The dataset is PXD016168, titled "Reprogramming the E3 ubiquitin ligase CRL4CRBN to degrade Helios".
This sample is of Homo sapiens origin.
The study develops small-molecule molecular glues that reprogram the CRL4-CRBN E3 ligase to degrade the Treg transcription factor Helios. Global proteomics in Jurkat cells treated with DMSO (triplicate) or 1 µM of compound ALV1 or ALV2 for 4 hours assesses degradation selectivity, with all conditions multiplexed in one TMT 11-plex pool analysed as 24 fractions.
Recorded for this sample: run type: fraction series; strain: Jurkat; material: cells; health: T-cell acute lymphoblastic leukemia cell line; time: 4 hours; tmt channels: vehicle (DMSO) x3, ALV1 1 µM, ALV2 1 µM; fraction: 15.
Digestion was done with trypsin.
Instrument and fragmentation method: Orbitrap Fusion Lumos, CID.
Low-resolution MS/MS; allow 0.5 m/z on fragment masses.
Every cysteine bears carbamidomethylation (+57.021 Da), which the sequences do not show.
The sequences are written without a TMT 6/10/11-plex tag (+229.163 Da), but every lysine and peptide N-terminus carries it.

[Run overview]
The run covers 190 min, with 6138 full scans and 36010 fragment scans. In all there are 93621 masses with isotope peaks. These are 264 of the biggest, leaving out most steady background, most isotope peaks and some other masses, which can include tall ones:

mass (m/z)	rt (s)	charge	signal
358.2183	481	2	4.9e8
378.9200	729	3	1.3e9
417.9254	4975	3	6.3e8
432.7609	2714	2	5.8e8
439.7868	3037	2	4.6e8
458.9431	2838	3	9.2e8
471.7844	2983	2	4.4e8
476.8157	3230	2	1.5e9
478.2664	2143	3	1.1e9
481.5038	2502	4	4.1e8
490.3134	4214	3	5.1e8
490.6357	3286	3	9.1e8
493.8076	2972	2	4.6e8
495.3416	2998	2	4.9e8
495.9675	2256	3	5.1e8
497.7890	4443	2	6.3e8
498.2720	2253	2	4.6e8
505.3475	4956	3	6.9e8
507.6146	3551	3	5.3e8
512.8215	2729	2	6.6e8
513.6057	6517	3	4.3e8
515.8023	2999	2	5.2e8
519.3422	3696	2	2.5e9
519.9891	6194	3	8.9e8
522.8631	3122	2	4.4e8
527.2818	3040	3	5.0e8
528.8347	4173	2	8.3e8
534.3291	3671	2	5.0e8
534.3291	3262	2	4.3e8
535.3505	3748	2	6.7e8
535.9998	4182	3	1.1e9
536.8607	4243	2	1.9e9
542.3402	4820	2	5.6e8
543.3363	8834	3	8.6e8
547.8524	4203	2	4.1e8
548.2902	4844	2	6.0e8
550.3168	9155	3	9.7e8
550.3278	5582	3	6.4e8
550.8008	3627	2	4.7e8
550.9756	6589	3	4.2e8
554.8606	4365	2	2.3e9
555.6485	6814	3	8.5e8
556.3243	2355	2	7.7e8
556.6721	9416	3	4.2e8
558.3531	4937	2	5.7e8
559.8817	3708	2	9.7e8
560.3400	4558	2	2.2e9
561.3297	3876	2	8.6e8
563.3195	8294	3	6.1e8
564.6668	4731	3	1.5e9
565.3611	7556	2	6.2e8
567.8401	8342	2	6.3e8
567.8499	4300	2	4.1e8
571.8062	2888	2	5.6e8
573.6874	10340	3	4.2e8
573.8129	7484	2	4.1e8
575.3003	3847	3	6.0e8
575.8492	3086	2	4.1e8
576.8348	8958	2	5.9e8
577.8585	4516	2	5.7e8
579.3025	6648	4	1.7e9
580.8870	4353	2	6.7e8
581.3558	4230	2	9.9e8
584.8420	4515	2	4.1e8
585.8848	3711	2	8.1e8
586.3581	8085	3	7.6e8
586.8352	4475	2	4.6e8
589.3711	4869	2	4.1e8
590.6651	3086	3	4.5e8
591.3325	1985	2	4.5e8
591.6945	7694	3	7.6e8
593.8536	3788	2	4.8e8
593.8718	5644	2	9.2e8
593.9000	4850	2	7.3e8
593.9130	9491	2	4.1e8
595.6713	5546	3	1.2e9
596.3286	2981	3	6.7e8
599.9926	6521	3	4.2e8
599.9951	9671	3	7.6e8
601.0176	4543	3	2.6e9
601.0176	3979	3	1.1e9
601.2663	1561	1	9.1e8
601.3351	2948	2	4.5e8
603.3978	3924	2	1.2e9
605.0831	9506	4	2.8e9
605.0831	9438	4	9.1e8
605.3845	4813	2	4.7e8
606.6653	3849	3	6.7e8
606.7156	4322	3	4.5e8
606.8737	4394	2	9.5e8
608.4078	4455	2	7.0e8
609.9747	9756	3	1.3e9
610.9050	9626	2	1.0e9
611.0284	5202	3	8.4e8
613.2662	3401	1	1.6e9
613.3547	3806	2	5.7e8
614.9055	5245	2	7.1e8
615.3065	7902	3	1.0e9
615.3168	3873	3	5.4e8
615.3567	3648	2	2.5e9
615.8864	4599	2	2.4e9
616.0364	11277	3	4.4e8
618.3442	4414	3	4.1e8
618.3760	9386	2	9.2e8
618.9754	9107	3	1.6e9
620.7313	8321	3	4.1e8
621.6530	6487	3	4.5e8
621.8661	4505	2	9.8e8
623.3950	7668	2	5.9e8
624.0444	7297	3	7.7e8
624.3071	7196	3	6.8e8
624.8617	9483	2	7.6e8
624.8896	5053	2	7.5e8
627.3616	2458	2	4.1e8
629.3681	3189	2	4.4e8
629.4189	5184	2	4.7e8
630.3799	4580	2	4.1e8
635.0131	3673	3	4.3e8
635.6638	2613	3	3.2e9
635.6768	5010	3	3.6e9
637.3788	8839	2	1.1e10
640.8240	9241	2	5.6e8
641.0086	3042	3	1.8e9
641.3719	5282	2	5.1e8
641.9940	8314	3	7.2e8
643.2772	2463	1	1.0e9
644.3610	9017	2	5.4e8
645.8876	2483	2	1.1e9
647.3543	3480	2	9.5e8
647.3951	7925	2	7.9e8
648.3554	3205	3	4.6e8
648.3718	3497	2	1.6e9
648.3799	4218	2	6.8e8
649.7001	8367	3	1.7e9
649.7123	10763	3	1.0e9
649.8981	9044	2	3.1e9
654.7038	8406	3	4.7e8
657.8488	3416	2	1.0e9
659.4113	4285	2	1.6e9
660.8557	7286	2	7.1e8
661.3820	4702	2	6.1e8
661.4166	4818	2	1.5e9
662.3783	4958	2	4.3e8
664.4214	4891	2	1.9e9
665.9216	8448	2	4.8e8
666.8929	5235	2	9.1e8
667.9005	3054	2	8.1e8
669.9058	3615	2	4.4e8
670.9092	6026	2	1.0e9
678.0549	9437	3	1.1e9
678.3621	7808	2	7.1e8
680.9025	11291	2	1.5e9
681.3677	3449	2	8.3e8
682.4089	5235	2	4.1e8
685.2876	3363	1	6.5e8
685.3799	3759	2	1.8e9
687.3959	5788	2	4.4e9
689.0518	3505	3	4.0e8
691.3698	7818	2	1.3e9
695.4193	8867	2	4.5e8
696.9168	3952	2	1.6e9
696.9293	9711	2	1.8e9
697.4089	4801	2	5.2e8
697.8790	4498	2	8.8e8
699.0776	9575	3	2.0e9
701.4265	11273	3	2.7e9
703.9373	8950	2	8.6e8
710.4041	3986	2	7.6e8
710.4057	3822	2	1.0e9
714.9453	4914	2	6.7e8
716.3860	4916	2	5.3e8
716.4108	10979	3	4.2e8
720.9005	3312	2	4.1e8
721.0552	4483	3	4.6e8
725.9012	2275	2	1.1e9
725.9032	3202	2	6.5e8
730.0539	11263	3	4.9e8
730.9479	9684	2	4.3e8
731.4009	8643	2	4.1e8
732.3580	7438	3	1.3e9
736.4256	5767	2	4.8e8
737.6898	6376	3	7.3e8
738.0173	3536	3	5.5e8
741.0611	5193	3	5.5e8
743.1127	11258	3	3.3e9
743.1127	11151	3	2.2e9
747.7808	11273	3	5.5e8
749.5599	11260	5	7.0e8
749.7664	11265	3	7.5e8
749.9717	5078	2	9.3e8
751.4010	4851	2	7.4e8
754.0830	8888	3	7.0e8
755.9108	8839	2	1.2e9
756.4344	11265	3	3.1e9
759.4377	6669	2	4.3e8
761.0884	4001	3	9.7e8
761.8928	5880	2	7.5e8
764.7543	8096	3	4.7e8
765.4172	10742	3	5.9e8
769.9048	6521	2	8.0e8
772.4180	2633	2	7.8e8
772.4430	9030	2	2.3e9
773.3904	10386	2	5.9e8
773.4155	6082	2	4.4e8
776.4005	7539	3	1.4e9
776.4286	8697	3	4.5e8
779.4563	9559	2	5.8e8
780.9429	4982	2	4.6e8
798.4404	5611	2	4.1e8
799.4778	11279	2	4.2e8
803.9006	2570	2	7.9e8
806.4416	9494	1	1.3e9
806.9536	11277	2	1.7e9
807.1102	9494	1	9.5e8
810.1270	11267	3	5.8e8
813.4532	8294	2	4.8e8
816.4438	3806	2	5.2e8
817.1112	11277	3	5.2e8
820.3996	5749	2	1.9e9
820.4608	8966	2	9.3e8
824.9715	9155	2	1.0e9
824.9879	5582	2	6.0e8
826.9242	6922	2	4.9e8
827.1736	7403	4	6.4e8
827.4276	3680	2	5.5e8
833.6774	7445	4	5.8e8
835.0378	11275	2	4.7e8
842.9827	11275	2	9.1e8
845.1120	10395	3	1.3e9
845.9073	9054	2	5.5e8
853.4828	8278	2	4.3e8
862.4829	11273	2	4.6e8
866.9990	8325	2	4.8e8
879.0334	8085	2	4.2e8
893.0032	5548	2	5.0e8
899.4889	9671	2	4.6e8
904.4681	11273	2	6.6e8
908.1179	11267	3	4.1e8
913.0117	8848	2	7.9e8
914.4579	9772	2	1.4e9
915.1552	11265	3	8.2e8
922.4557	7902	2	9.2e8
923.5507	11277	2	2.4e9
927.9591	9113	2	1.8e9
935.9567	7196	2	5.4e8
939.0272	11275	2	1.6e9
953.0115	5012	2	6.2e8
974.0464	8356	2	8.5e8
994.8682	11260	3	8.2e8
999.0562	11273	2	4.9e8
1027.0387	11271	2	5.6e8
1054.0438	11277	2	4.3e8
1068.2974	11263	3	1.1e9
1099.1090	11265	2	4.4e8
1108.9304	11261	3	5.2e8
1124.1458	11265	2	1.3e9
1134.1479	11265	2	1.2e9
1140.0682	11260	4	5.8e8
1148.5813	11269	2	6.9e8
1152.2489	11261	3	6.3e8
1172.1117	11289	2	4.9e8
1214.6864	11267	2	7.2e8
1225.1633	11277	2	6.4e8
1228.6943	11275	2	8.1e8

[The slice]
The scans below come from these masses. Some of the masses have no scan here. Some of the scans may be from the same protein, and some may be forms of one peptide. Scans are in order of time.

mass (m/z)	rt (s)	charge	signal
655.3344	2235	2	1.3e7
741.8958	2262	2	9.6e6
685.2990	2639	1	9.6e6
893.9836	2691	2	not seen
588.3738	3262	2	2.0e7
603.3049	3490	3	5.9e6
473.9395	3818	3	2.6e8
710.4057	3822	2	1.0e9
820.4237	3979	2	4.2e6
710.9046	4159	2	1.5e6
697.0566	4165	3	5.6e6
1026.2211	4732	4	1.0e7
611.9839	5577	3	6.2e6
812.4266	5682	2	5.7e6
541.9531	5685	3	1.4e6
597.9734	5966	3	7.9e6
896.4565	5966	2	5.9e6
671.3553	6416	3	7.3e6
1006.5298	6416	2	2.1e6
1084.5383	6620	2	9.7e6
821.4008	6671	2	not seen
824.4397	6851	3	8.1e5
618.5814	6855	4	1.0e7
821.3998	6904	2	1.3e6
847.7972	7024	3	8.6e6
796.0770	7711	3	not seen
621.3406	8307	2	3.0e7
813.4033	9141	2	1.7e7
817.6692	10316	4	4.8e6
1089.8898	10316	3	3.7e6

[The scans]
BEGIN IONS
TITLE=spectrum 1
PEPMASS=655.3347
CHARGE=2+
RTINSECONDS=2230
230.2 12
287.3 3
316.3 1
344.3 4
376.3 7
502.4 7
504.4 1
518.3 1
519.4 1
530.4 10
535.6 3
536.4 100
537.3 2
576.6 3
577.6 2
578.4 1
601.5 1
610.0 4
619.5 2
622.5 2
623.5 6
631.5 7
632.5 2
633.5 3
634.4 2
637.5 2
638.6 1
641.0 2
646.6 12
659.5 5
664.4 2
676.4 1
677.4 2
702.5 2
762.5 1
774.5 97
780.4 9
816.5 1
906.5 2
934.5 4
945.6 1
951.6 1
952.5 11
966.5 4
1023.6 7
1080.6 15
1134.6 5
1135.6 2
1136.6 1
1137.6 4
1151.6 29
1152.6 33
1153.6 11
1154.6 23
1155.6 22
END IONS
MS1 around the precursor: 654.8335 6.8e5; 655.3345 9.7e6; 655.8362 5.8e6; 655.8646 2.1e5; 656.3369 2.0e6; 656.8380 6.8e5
Sequence: GGWEDCK
Chance of being right: 0.99
Source protein: Trinucleotide repeat-containing gene 6B protein (TNRC6B, Q9UPQ9)
Fragment assignments: y1 (376.3), y2 (536.4), y4 (780.4), y5 (966.5), y6 (1023.6), b1 (287.3), b2 (344.3), b3 (530.4), b4 (659.5), b5 (774.5), b6 (934.5), y3-H2O (633.5), a2 (316.3), a3 (502.4), a4 (631.5), a6 (906.5), parent-H2O^2 (646.6), y2 13C (537.3)

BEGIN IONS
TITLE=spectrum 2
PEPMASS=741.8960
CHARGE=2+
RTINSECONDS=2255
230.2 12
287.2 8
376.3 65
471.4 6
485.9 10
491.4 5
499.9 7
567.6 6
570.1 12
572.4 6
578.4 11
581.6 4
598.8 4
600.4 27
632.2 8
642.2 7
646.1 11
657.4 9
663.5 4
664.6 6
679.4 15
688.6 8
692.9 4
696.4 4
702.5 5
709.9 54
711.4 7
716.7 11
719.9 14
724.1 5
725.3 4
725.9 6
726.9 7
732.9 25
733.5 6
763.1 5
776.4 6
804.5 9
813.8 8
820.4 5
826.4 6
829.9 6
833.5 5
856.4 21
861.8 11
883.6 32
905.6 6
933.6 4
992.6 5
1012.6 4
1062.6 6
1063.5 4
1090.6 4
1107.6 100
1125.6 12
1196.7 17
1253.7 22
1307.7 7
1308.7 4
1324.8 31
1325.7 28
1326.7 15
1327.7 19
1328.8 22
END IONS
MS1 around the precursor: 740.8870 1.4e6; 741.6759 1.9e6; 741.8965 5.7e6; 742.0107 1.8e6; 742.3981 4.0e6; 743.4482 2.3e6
Sequence: GPSEGFTSDK
Chance of being right: 0.99
Source protein: Zinc finger protein 106 (ZNF106, Q9H2Y7)
Fragment assignments: y1 (376.3), y2 (491.4), y3 (578.4), y4 (679.4), y5 (826.4), y6 (883.6), y7 (1012.6), y9 (1196.7), y9^2 (598.8), b1 (287.2), b3 (471.4), b4 (600.4), b5 (657.4), b6 (804.5), b7 (905.6), b8 (992.6), b9 (1107.6), b9-NH3 (1090.6), a4 (572.4), parent-H2O^2 (732.9)

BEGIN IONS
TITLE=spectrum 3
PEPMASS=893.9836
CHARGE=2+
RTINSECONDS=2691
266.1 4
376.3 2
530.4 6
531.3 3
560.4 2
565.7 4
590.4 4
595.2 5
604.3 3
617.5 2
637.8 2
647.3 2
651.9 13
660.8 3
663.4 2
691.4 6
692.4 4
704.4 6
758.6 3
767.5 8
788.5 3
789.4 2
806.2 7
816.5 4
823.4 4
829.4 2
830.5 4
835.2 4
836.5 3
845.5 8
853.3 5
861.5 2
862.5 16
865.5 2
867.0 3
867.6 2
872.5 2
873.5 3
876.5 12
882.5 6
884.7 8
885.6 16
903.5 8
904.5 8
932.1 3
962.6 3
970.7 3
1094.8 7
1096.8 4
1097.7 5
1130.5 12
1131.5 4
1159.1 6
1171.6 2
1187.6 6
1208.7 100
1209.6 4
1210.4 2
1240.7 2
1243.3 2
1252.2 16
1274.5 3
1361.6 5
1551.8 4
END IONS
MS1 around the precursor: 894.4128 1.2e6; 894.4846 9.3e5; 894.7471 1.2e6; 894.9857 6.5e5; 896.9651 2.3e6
Sequence: SGSETPDGPLSPGK
Chance of being right: 0.90
Source protein: MAX gene-associated protein (MGA, Q8IWI9)
Fragment assignments: y1 (376.3), y3 (530.4), y4 (617.5), y7 (884.7), y9 (1096.8), b4 (590.4), b5 (691.4), b6 (788.5), b7 (903.5), y7-NH3 (867.6), a5 (663.4)

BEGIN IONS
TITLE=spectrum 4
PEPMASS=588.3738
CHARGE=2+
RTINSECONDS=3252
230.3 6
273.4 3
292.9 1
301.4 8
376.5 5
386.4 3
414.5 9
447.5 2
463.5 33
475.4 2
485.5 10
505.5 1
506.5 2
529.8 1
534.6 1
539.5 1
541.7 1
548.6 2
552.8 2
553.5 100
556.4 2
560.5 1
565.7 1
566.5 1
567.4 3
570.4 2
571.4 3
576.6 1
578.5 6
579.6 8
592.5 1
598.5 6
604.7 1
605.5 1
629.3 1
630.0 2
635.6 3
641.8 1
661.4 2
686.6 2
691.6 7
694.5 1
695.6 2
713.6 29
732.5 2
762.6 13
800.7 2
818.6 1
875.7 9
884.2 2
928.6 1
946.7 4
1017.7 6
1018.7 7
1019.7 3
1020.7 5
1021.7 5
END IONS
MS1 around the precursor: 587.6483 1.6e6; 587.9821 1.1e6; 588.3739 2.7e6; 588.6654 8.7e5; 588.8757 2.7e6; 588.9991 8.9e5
Sequence: AIAIDSK
Chance of being right: 0.99
Source protein: Small glutamine-rich tetratricopeptide repeat-containing protein beta (SGTB, Q96EQ0)
Fragment assignments: y1 (376.5), y2 (463.5), y3 (578.5), y4 (691.6), y5 (762.6), y6 (875.7), b1 (301.4), b2 (414.5), b3 (485.5), b4 (598.5), b5 (713.6), b5-H2O (695.6), a1 (273.4), a2 (386.4), parent-H2O^2 (579.6)

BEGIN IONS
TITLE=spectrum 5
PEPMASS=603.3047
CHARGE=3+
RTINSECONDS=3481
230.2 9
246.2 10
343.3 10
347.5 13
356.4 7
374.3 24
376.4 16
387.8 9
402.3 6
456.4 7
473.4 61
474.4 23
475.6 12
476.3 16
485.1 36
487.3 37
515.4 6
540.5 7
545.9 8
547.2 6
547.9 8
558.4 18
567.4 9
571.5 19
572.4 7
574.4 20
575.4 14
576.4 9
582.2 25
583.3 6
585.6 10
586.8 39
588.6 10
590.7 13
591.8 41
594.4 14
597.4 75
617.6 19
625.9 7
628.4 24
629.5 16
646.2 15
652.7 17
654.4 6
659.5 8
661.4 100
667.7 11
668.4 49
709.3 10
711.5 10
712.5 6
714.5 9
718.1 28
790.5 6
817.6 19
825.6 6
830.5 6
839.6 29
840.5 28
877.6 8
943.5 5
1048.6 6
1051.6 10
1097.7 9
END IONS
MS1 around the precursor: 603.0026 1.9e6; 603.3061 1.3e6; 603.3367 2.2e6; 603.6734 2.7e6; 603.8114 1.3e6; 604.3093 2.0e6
Sequence: SLQCM[Oxidation]DNNLLQAR
Chance of being right: 0.99
Source protein: Zinc finger protein 106 (ZNF106, Q9H2Y7)
Fragment assignments: y2 (246.2), y3 (374.3), y4 (487.3), y6 (714.5), y8 (943.5), y9^2 (545.9), y10^2 (625.9), b3 (558.4), b7^2 (547.9), b9^2 (661.4), b10^2 (718.1), b12^2 (817.6), y3-H2O (356.4), a2 (402.3), parent-H2O^3 (597.4)

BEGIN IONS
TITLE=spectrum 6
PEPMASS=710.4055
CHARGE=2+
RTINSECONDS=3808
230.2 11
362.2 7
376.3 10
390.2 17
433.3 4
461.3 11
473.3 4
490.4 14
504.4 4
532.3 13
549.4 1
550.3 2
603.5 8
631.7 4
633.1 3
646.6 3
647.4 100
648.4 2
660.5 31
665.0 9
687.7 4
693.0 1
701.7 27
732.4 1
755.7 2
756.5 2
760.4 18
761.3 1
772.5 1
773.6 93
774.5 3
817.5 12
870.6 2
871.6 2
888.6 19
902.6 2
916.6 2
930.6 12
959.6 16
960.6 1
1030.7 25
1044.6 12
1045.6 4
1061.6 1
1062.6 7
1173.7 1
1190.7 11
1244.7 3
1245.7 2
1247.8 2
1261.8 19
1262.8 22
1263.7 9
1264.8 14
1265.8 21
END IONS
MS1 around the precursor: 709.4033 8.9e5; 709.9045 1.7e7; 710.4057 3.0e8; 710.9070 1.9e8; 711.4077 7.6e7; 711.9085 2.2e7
Sequence: CAADLGLNK
Chance of being right: 0.99
Source protein: Adenosine 5'-monophosphoramidase HINT1 (HINT1, P49773)
Fragment assignments: y1 (376.3), y2 (490.4), y3 (603.5), y4 (660.5), y5 (773.6), y6 (888.6), y7 (959.6), y8 (1030.7), b1 (390.2), b2 (461.3), b3 (532.3), b4 (647.4), b5 (760.4), b6 (817.5), b7 (930.6), b8 (1044.6), y2-NH3 (473.3), y6-H2O (870.6), a1 (362.2), a2 (433.3), a3 (504.4), a7 (902.6), parent-H2O^2 (701.7), b4 13C (648.4), b5 13C (761.3), y5 13C (774.5), y7 13C (960.6), b8 13C (1045.6)

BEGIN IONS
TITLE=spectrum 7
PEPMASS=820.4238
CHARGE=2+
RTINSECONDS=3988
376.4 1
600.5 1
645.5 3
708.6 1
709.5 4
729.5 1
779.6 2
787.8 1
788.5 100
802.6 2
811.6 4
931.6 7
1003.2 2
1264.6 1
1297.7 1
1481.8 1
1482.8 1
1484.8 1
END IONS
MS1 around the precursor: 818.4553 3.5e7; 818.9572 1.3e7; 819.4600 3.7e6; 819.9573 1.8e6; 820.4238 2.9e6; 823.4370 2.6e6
Sequence: IQEESDM[Oxidation]WK
Chance of being right: 0.90
Source protein: Uncharacterized protein NKAPD1 (NKAPD1, Q6ZUT1)
Fragment assignments: y1 (376.4), y3 (709.5), y8 (1297.7), b3 (600.5), b4 (729.5), b6 (931.6), b8 (1264.6), a5 (788.5), parent-H2O^2 (811.6)

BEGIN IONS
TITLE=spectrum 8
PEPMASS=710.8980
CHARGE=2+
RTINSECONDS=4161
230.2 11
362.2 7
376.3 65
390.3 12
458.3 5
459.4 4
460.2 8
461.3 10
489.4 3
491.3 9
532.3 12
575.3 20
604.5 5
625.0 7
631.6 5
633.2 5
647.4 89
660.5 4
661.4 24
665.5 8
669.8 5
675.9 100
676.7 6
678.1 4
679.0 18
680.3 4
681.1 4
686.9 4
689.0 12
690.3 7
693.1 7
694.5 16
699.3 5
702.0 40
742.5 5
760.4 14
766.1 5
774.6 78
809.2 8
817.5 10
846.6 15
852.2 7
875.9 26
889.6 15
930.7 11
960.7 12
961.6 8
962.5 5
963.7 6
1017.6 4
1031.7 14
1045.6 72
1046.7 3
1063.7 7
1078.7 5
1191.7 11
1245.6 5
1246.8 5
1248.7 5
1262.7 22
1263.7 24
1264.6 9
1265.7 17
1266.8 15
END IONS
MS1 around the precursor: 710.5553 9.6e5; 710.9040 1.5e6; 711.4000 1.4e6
Relative to scan 6, this peptide measures about 0.99 Da heavier. The peaks in common include scan 6's b1, b2, b3, b4, b5, b6, b7 and y1.
Sequence: CAADLGLN[Deamidated]K
Chance of being right: 0.99
Source protein: Adenosine 5'-monophosphoramidase HINT1 (HINT1, P49773)
Fragment assignments: y1 (376.3), y2 (491.3), y3 (604.5), y4 (661.4), y5 (774.6), y6 (889.6), y7 (960.7), y8 (1031.7), b1 (390.3), b2 (461.3), b3 (532.3), b4 (647.4), b5 (760.4), b6 (817.5), b7 (930.7), b8 (1045.6), b5-H2O (742.5), a1 (362.2), a8 (1017.6), parent-H2O^2 (702.0), y7 13C (961.6), b8 13C (1046.7)

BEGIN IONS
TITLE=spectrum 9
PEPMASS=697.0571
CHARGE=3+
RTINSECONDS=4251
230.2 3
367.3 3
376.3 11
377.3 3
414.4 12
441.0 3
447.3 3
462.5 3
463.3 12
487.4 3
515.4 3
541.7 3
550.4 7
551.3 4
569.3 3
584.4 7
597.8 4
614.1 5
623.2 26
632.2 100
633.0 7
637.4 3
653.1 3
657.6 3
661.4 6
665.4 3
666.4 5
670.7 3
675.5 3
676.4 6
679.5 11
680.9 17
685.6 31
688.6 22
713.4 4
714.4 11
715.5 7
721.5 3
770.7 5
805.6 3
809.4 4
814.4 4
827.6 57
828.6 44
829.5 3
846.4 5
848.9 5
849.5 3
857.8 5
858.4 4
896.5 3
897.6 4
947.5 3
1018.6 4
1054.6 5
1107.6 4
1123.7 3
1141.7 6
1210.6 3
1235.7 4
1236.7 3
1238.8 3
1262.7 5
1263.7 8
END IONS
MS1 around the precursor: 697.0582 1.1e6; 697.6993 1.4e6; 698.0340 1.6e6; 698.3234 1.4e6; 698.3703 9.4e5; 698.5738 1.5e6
Sequence: SVVAQIPPATSN[Deamidated]GSSSK
Chance of being right: 0.95
Source protein: Serine/threonine-protein phosphatase 4 regulatory subunit 3B (PPP4R3B, Q5MIZ7)
Fragment assignments: y1 (376.3), y2 (463.3), y3 (550.4), y4 (637.4), y6 (809.4), y7 (896.5), y11 (1262.7), y12^2 (688.6), b3 (515.4), b5 (714.4), b6 (827.6), b6^2 (414.4), y5-H2O (676.4), y12-H2O^2 (679.5), b11-NH3 (1263.7), a3 (487.4), y11-H2O^2 or y11-NH3^2 (623.2), y11^2 or b11-H2O^2 (632.2), y1 13C (377.3)

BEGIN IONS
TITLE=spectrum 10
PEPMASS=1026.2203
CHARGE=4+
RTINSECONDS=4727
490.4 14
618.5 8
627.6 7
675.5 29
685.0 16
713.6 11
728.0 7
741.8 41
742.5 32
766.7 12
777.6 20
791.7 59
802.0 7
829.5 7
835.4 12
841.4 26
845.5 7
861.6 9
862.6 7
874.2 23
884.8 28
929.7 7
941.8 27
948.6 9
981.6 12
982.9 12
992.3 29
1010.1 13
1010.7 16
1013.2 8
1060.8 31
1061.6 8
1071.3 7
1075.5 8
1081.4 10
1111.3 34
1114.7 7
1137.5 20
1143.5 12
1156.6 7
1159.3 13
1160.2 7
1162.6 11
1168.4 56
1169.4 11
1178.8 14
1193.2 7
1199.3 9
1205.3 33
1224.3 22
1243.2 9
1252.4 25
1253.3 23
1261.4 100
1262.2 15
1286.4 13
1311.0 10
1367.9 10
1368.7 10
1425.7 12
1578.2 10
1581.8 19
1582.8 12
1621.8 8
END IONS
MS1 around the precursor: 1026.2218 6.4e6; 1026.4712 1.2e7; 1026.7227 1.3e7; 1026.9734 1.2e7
Sequence: HPSWEEEEDGGVWNTTGSQGSASSHNSASWGQGGK
Chance of being right: 0.99
Source protein: Trinucleotide repeat-containing gene 6B protein (TNRC6B, Q9UPQ9)
Fragment assignments: y3 (490.4), y4 (618.5), y5 (675.5), y6 (861.6), y7 (948.6), y13^2 (766.7), y14^2 (802.0), y15^2 (845.5), y18^2 (981.6), y19^2 (1010.1), y20^2 (1060.8), y21^2 (1111.3), y22^2 (1168.4), y23^2 (1261.4), y23^3 (841.4), y24^2 (1311.0), y26^2 (1367.9), b8^2 (627.6), b9^2 (685.0), b10 (1425.7), b10^2 (713.6), b11^2 (741.8), b12 (1581.8), b12^2 (791.7), b13^2 (884.8), b14^2 (941.8), b15^2 (992.3), b17^2 (1071.3), b18^2 (1114.7), b22^2 (1286.4), b29^3 (1081.4), b30^3 (1143.5), b32^3 (1205.3), b34^3 (1243.2), y22-H2O^2 (1159.3), y16^2 or y24^3 (874.2), b12 13C (1582.8)

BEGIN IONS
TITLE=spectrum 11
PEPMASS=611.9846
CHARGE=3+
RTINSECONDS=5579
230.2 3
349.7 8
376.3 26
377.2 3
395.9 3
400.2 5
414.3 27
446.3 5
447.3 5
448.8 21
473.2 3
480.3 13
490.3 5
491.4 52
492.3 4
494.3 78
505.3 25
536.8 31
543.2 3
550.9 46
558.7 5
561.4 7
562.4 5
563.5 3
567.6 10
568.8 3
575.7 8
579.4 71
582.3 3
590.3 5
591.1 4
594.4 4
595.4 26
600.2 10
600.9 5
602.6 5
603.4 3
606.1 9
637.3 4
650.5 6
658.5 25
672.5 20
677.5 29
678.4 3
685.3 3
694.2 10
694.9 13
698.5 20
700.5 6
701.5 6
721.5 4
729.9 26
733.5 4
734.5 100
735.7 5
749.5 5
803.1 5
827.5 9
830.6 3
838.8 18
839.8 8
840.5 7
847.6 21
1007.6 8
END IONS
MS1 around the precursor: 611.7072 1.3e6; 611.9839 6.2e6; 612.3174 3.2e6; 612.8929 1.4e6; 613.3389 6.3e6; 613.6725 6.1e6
Sequence: PSFHECIGWDK
Chance of being right: 0.99
Source protein: Kinesin-like protein KIF18B (KIF18B, Q86Y91)
Fragment assignments: y1 (376.3), y2 (491.4), y3 (677.5), y4 (734.5), y5 (847.6), y6 (1007.6), y8^2 (637.3), b3 (561.4), b4 (698.5), b5 (827.5), b6^2 (494.3), b7^2 (550.9), b8^2 (579.4), b9^2 (672.5), b10^2 (729.9), y5-NH3 (830.6), b2 or b5^2 (414.3), parent-H2O^3 (606.1), y1 13C (377.2), y2 13C (492.3), y3 13C (678.4)

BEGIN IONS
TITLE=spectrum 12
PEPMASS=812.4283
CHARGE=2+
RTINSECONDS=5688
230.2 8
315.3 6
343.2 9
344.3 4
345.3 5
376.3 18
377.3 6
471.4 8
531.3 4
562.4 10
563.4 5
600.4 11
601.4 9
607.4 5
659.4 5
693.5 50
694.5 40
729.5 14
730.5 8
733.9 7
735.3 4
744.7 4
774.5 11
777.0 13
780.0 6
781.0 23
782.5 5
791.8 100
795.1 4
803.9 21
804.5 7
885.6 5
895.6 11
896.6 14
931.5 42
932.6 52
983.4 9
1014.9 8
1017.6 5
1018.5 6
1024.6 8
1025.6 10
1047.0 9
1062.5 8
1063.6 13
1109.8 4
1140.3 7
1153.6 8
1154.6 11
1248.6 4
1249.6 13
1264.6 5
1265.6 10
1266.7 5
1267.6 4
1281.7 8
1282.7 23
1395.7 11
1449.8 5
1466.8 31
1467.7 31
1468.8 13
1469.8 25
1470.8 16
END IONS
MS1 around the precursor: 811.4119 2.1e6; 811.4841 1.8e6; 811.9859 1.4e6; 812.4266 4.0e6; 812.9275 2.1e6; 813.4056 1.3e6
Against scan 7, the neutral mass is about 15.99 Da lighter. Shared peaks include scan 7's b3, b4, b6 and y1. Shifted by that mass: that scan's b8 to 1248.6, y3 to 693.5, y8 to 1281.7.
Sequence: IQEESDMWK
Chance of being right: 0.99
Source protein: Uncharacterized protein NKAPD1 (NKAPD1, Q6ZUT1)
Fragment assignments: y1 (376.3), y2 (562.4), y3 (693.5), y5 (895.6), y6 (1024.6), y7 (1153.6), y8 (1281.7), b1 (343.2), b2 (471.4), b3 (600.4), b4 (729.5), b6 (931.5), b7 (1062.5), b8 (1248.6), y8-NH3 (1264.6), a1 (315.3), y1 13C (377.3), b4 13C (730.5)

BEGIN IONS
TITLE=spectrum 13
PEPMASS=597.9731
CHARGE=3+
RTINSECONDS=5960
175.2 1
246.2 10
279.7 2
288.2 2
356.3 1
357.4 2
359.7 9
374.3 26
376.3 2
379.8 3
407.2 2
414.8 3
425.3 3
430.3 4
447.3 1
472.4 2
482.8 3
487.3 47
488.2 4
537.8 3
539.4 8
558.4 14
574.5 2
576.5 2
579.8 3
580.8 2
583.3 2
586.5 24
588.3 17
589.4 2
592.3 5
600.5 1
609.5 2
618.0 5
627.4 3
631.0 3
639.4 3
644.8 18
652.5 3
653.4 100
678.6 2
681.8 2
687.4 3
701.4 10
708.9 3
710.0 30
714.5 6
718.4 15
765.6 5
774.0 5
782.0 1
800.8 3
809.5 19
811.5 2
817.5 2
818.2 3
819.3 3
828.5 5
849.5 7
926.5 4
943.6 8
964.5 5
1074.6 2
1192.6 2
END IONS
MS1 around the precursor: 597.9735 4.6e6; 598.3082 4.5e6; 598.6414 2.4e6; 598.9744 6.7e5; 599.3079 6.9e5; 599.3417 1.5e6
Against scan 5, the neutral mass is about 15.99 Da lighter. Shared peaks include that scan's b3, y2, y3, y4, y6 and y8. Moved by the same mass, divided by the ion's charge: that scan's b9^2 to 653.4, b10^2 to 710.0, b12^2 to 809.5, y9^2 to 537.8, y10^2 to 618.0.
Sequence: SLQCMDNNLLQAR
Chance of being right: 0.99
Source protein: Zinc finger protein 106 (ZNF106, Q9H2Y7)
Fragment assignments: y1 (175.2), y2 (246.2), y3 (374.3), y4 (487.3), y5 (600.5), y6 (714.5), y7 (828.5), y7^2 (414.8), y8 (943.6), y8^2 (472.4), y9 (1074.6), y9^2 (537.8), y10^2 (618.0), b2 (430.3), b3 (558.4), b4 (718.4), b4^2 (359.7), b5 (849.5), b6 (964.5), b6^2 (482.8), b8 (1192.6), b9^2 (653.4), b10^2 (710.0), b11^2 (774.0), b12^2 (809.5), y7-NH3 (811.5), y8-NH3 (926.5), b9-H2O^2 or b9-NH3^2 (644.8), y4 13C (488.2)

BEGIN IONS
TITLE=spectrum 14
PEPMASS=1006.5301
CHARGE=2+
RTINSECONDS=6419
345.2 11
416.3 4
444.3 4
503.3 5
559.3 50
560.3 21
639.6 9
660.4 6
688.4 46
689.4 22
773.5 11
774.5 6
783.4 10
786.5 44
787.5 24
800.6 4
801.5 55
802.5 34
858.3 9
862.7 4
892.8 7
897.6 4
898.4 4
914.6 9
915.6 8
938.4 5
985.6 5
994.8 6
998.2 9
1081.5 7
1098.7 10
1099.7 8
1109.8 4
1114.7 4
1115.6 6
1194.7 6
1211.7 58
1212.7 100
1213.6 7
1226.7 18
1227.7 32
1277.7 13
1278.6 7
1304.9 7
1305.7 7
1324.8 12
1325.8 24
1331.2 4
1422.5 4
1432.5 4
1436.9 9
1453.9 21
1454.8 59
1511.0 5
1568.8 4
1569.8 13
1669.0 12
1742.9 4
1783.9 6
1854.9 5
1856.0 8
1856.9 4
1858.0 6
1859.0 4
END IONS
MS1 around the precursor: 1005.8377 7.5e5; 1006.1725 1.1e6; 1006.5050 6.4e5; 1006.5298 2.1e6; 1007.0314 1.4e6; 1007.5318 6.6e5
Sequence: DVDELPSLQPSVGSPSR
Chance of being right: 0.99
Source protein: Striatin (STRN, O43815)
Fragment assignments: y5 (503.3), y8 (786.5), y9 (914.6), y11 (1114.7), y12 (1211.7), y13 (1324.8), y14 (1453.9), y15 (1568.8), b1 (345.2), b2 (444.3), b3 (559.3), b4 (688.4), b5 (801.5), b7 (985.6), b8 (1098.7), b9 (1226.7), y9-NH3 (897.6), y12-NH3 (1194.7), y14-NH3 (1436.9), b5-H2O (783.4), b10-H2O (1305.7), a2 (416.3), a4 (660.4), a5 (773.5), b3 13C (560.3), y8 13C (787.5), b5 13C (802.5), b8 13C (1099.7)

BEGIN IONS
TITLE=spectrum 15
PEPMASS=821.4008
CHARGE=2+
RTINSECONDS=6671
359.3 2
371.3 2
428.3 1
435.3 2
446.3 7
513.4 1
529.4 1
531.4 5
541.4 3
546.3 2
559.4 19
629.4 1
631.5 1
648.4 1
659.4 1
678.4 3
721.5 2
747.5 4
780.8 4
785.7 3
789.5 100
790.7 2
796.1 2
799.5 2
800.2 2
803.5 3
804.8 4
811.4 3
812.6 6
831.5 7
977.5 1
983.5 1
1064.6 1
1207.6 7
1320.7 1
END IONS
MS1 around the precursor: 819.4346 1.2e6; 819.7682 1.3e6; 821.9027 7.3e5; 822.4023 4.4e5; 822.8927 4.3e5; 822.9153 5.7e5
Sequence: AMNLGDFNDIM[Oxidation]R
Chance of being right: 0.90
Source protein: Trinucleotide repeat-containing gene 6B protein (TNRC6B, Q9UPQ9)
Fragment assignments: y3 (435.3), y6 (811.4), b3 (546.3), b4 (659.4), b6 (831.5), b9 (1207.6), b10 (1320.7), a6 (803.5), parent-H2O^2 (812.6)

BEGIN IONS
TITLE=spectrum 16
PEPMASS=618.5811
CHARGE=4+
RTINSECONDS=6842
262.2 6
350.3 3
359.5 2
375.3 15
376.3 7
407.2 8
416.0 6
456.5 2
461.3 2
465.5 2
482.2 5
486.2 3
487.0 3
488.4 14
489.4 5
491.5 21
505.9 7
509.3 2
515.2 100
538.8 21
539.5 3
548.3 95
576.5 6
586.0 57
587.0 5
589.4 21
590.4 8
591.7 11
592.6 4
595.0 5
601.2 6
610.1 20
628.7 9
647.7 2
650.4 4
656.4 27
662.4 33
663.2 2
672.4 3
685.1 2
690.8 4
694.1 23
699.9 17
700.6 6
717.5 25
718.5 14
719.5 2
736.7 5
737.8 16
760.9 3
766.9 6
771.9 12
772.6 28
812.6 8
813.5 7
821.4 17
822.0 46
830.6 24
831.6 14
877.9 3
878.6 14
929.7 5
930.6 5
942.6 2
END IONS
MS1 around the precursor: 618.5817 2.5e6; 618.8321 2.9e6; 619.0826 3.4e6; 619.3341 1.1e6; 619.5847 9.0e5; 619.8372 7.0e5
Sequence: SYRPTHPDCQAVLQTLLSR
Chance of being right: 0.99
Source protein: Trinucleotide repeat-containing gene 6B protein (TNRC6B, Q9UPQ9)
Fragment assignments: y2 (262.2), y3 (375.3), y4 (488.4), y5 (589.4), y6 (717.5), y7 (830.6), y8 (929.7), b9^2 (672.4), b10^3 (491.5), b11^2 (771.9), b11^3 (515.2), b12^2 (821.4), b12^3 (548.3), b13^3 (586.0), b14^3 (628.7), b15^3 (662.4), b16^3 (699.9), y7-H2O or b12-H2O^2 (812.6), y4 13C (489.4), y5 13C (590.4), y6 13C (718.5), y7 13C (831.6)

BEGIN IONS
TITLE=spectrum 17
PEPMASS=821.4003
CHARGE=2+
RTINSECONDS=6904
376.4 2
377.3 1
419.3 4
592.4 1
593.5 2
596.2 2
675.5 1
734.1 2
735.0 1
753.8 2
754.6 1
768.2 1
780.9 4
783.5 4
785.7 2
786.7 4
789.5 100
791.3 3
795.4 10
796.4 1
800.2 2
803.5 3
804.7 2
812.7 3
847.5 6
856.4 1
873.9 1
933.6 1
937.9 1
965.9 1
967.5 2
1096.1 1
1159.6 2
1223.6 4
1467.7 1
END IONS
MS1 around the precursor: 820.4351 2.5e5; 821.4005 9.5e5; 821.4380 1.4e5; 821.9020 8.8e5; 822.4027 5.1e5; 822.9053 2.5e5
Sequence: AM[Oxidation]NLGDFNDIMR
Chance of being right: 0.90
Source protein: Trinucleotide repeat-containing gene 6B protein (TNRC6B, Q9UPQ9)
Fragment assignments: y3 (419.3), y6 (795.4), b6 (847.5), b9 (1223.6), y6 13C (796.4)

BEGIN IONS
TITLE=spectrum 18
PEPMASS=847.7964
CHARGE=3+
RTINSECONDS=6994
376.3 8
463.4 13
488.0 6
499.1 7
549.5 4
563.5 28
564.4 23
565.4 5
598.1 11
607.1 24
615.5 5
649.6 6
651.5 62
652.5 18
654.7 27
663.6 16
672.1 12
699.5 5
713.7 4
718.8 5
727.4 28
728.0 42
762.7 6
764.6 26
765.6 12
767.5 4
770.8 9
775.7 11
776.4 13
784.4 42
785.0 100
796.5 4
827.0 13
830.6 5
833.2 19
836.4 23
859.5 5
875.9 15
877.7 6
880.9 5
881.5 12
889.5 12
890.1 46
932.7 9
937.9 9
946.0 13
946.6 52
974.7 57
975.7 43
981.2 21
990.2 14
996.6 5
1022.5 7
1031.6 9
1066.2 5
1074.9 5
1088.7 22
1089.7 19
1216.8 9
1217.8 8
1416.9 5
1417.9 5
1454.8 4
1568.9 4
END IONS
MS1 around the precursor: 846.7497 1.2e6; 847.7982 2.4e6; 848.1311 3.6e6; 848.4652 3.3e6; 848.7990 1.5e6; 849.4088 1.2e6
Sequence: EVLQCHESLQNPLLSTSK
Chance of being right: 0.99
Source protein: Zinc finger protein 106 (ZNF106, Q9H2Y7)
Fragment assignments: y1 (376.3), y2 (463.4), y3 (564.4), y4 (651.5), y5 (764.6), y6 (877.7), y7 (974.7), y7^2 (488.0), y8 (1088.7), y9 (1216.8), y11 (1416.9), b4 (699.5), b5 (859.5), b6 (996.6), b7^2 (563.5), b8^2 (607.1), b9^2 (663.6), b10^2 (727.4), b11^2 (784.4), b13^2 (889.5), b14^2 (946.0), b11-H2O^2 (775.7), b12^2 or y13-H2O^2 (833.2), y3 13C (565.4), y4 13C (652.5), y5 13C (765.6), y7 13C (975.7), y8 13C (1089.7), y9 13C (1217.8)

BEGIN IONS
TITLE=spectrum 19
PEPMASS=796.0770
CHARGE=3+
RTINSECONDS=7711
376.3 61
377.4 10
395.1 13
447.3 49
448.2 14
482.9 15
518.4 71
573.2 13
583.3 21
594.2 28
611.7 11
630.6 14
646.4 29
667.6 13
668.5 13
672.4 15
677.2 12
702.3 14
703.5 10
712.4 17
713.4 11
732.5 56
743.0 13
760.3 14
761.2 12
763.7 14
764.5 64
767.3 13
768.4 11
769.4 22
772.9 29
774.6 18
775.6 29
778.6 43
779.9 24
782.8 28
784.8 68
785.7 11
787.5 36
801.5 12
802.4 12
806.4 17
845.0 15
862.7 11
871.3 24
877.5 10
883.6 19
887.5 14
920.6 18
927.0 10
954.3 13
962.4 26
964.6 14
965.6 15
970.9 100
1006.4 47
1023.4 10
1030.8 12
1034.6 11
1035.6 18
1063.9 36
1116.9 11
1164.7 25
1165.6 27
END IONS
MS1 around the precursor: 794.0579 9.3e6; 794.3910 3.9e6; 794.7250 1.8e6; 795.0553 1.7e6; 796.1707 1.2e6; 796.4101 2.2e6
Sequence: LMVVEYAESTNNCQAAK
Chance of being right: 0.99
Source protein: Pogo transposable element with KRAB domain (POGK, Q9P215)
Fragment assignments: y1 (376.3), y2 (447.3), y3 (518.4), y4 (646.4), y5 (806.4), y6 (920.6), y7 (1034.6), b5 (801.5), b6 (964.6), b7 (1035.6), b8 (1164.7), b10^2 (677.2), b15^2 (970.9), b16^2 (1006.4), y1 13C (377.4), y2 13C (448.2)

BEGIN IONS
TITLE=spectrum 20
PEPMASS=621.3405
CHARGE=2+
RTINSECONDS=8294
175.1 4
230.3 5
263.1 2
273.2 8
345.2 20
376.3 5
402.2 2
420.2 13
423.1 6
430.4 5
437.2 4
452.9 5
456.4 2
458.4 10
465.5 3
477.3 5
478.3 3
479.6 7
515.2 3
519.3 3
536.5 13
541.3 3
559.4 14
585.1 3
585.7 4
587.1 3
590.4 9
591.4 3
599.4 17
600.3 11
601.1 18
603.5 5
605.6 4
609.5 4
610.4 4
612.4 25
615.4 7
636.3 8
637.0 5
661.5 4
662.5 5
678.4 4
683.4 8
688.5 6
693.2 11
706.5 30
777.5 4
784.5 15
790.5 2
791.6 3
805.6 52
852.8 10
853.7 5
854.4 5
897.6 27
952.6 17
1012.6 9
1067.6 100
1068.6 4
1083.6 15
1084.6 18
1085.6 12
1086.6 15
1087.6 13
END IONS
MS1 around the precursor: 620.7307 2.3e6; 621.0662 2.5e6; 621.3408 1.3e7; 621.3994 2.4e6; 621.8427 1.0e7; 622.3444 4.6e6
Sequence: DLTFVFDR
Chance of being right: 0.99
Source protein: Kinesin-like protein KIF18B (KIF18B, Q86Y91)
Fragment assignments: y1 (175.1), y3 (437.2), y4 (536.5), y5 (683.4), y6 (784.5), y7 (897.6), b1 (345.2), b2 (458.4), b3 (559.4), b4 (706.5), b5 (805.6), b6 (952.6), b7 (1067.6), y2-NH3 (273.2), y3-NH3 (420.2), y4-NH3 (519.3), b3-H2O (541.3), b4-H2O (688.5), a2 (430.4), a5 (777.5), parent-H2O^2 (612.4), b7 13C (1068.6)

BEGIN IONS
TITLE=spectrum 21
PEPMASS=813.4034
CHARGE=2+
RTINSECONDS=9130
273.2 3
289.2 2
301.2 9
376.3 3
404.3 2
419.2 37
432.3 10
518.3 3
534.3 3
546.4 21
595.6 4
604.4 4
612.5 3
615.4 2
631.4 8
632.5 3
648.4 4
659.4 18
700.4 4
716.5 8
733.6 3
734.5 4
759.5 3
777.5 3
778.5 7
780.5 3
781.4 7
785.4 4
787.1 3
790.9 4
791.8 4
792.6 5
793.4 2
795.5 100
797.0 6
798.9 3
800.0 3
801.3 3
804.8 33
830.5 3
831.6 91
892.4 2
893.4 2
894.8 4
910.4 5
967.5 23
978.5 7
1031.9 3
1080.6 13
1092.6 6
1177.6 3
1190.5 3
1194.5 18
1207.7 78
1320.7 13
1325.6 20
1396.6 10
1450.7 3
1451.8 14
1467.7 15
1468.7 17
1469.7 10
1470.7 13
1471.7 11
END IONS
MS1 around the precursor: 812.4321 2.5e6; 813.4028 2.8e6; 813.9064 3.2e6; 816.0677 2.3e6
Compared with scan 17, this peptide measures about 15.99 Da lighter. Shared peaks include scan 17's y3 and y6. Shifted by that mass: scan 17's b6 to 831.6, b9 to 1207.7.
Sequence: AMNLGDFNDIMR
Chance of being right: 0.99
Source protein: Trinucleotide repeat-containing gene 6B protein (TNRC6B, Q9UPQ9)
Fragment assignments: y3 (419.2), y4 (534.3), y5 (648.4), y6 (795.5), y7 (910.4), y8 (967.5), y9 (1080.6), y10 (1194.5), y11 (1325.6), b1 (301.2), b2 (432.3), b3 (546.4), b4 (659.4), b5 (716.5), b6 (831.6), b7 (978.5), b8 (1092.6), b9 (1207.7), b10 (1320.7), b11 (1451.8), y2-NH3 (289.2), y6-H2O (777.5), y6-NH3 (778.5), y7-H2O (892.4), y10-NH3 (1177.6), b9-NH3 (1190.5), a1 (273.2), a2 (404.3), a3 (518.3), a4 (631.4), parent-H2O^2 (804.8)

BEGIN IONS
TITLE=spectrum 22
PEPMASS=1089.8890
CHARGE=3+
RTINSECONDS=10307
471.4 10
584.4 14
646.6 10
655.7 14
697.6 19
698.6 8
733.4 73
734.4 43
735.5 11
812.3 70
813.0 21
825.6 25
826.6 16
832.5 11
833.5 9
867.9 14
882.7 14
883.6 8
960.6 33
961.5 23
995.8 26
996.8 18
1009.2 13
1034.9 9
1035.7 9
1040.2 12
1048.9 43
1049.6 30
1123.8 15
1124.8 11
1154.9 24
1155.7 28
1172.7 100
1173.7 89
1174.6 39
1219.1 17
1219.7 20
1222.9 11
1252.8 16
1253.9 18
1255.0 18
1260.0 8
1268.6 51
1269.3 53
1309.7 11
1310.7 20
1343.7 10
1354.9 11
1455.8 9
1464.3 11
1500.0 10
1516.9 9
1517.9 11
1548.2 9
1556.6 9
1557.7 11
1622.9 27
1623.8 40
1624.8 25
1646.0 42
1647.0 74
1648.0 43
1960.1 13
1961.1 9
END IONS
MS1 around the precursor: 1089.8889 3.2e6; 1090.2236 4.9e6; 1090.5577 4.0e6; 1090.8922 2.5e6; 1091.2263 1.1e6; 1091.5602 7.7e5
Sequence: IQILQGLQETYEPSEHPDQVPCSLTR
Chance of being right: 0.99
Source protein: Zinc finger protein 106 (ZNF106, Q9H2Y7)
Fragment assignments: y6 (733.4), y7 (832.5), y8 (960.6), y10 (1172.7), y11 (1309.7), y14 (1622.9), y14^2 (812.3), b2 (471.4), b3 (584.4), b4 (697.6), b5 (825.6), b6 (882.7), b7 (995.8), b8 (1123.8), b9 (1252.8), b11 (1516.9), b12 (1646.0), b16^2 (1048.9), b18^2 (1154.9), b19^2 (1219.1), b20^2 (1268.6), y10-NH3 (1155.7), b11-NH3 (1500.0), b4 13C (698.6), y6 13C (734.4), b5 13C (826.6), b6 13C (883.6), y8 13C (961.5), b7 13C (996.8), b8 13C (1124.8), y10 13C (1173.7)

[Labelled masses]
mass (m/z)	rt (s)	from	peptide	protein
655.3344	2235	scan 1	GGWEDCK	TNRC6B
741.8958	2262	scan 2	GPSEGFTSDK	ZNF106
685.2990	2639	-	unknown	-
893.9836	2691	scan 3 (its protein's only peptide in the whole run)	SGSETPDGPLSPGK	MGA (rests on one peptide)
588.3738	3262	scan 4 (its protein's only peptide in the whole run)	AIAIDSK	SGTB (rests on one peptide)
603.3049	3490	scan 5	SLQCM[Oxidation]DNNLLQAR	ZNF106
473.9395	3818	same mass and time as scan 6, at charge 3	CAADLGLNK	HINT1
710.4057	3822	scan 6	CAADLGLNK	HINT1
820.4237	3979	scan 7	IQEESDM[Oxidation]WK	NKAPD1
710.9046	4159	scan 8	CAADLGLN[Deamidated]K	HINT1
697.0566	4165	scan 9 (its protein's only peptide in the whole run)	SVVAQIPPATSN[Deamidated]GSSSK	PPP4R3B (rests on one peptide)
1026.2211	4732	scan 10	HPSWEEEEDGGVWNTTGSQGSASSHNSASWGQGGK	TNRC6B
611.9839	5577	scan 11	PSFHECIGWDK	KIF18B
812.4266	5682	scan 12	IQEESDMWK	NKAPD1
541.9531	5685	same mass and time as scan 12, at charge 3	IQEESDMWK	NKAPD1
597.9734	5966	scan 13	SLQCMDNNLLQAR	ZNF106
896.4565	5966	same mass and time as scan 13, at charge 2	SLQCMDNNLLQAR	ZNF106
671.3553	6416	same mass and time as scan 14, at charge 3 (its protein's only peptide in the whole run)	DVDELPSLQPSVGSPSR	STRN (rests on one peptide)
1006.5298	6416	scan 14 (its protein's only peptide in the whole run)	DVDELPSLQPSVGSPSR	STRN (rests on one peptide)
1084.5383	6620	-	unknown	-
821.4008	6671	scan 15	AMNLGDFNDIM[Oxidation]R	TNRC6B
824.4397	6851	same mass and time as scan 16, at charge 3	SYRPTHPDCQAVLQTLLSR	TNRC6B
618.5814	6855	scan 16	SYRPTHPDCQAVLQTLLSR	TNRC6B
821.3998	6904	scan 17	AM[Oxidation]NLGDFNDIMR	TNRC6B
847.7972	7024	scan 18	EVLQCHESLQNPLLSTSK	ZNF106
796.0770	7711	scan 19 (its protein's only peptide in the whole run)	LMVVEYAESTNNCQAAK	POGK (rests on one peptide)
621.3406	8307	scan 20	DLTFVFDR	KIF18B
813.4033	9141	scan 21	AMNLGDFNDIMR	TNRC6B
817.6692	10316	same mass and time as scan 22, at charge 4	IQILQGLQETYEPSEHPDQVPCSLTR	ZNF106
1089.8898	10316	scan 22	IQILQGLQETYEPSEHPDQVPCSLTR	ZNF106

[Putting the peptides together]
- Scans 1, 10, 15, 16, 17 and 21: 4 peptides of Trinucleotide repeat-containing gene 6B protein (TNRC6B, Q9UPQ9). These scans cover residues 592-610, 795-801, 1009-1043 and 1101-1112 of its 1833 residues.
- Scans 2, 5, 13, 18 and 22: 4 peptides of Zinc finger protein 106 (ZNF106, Q9H2Y7). These scans cover residues 296-305, 540-557, 1066-1078 and 1110-1135 of its 1883 residues.
- Scans 11 and 20: 2 peptides of Kinesin-like protein KIF18B (KIF18B, Q86Y91). These scans cover residues 67-74 and 734-744 of its 852 residues.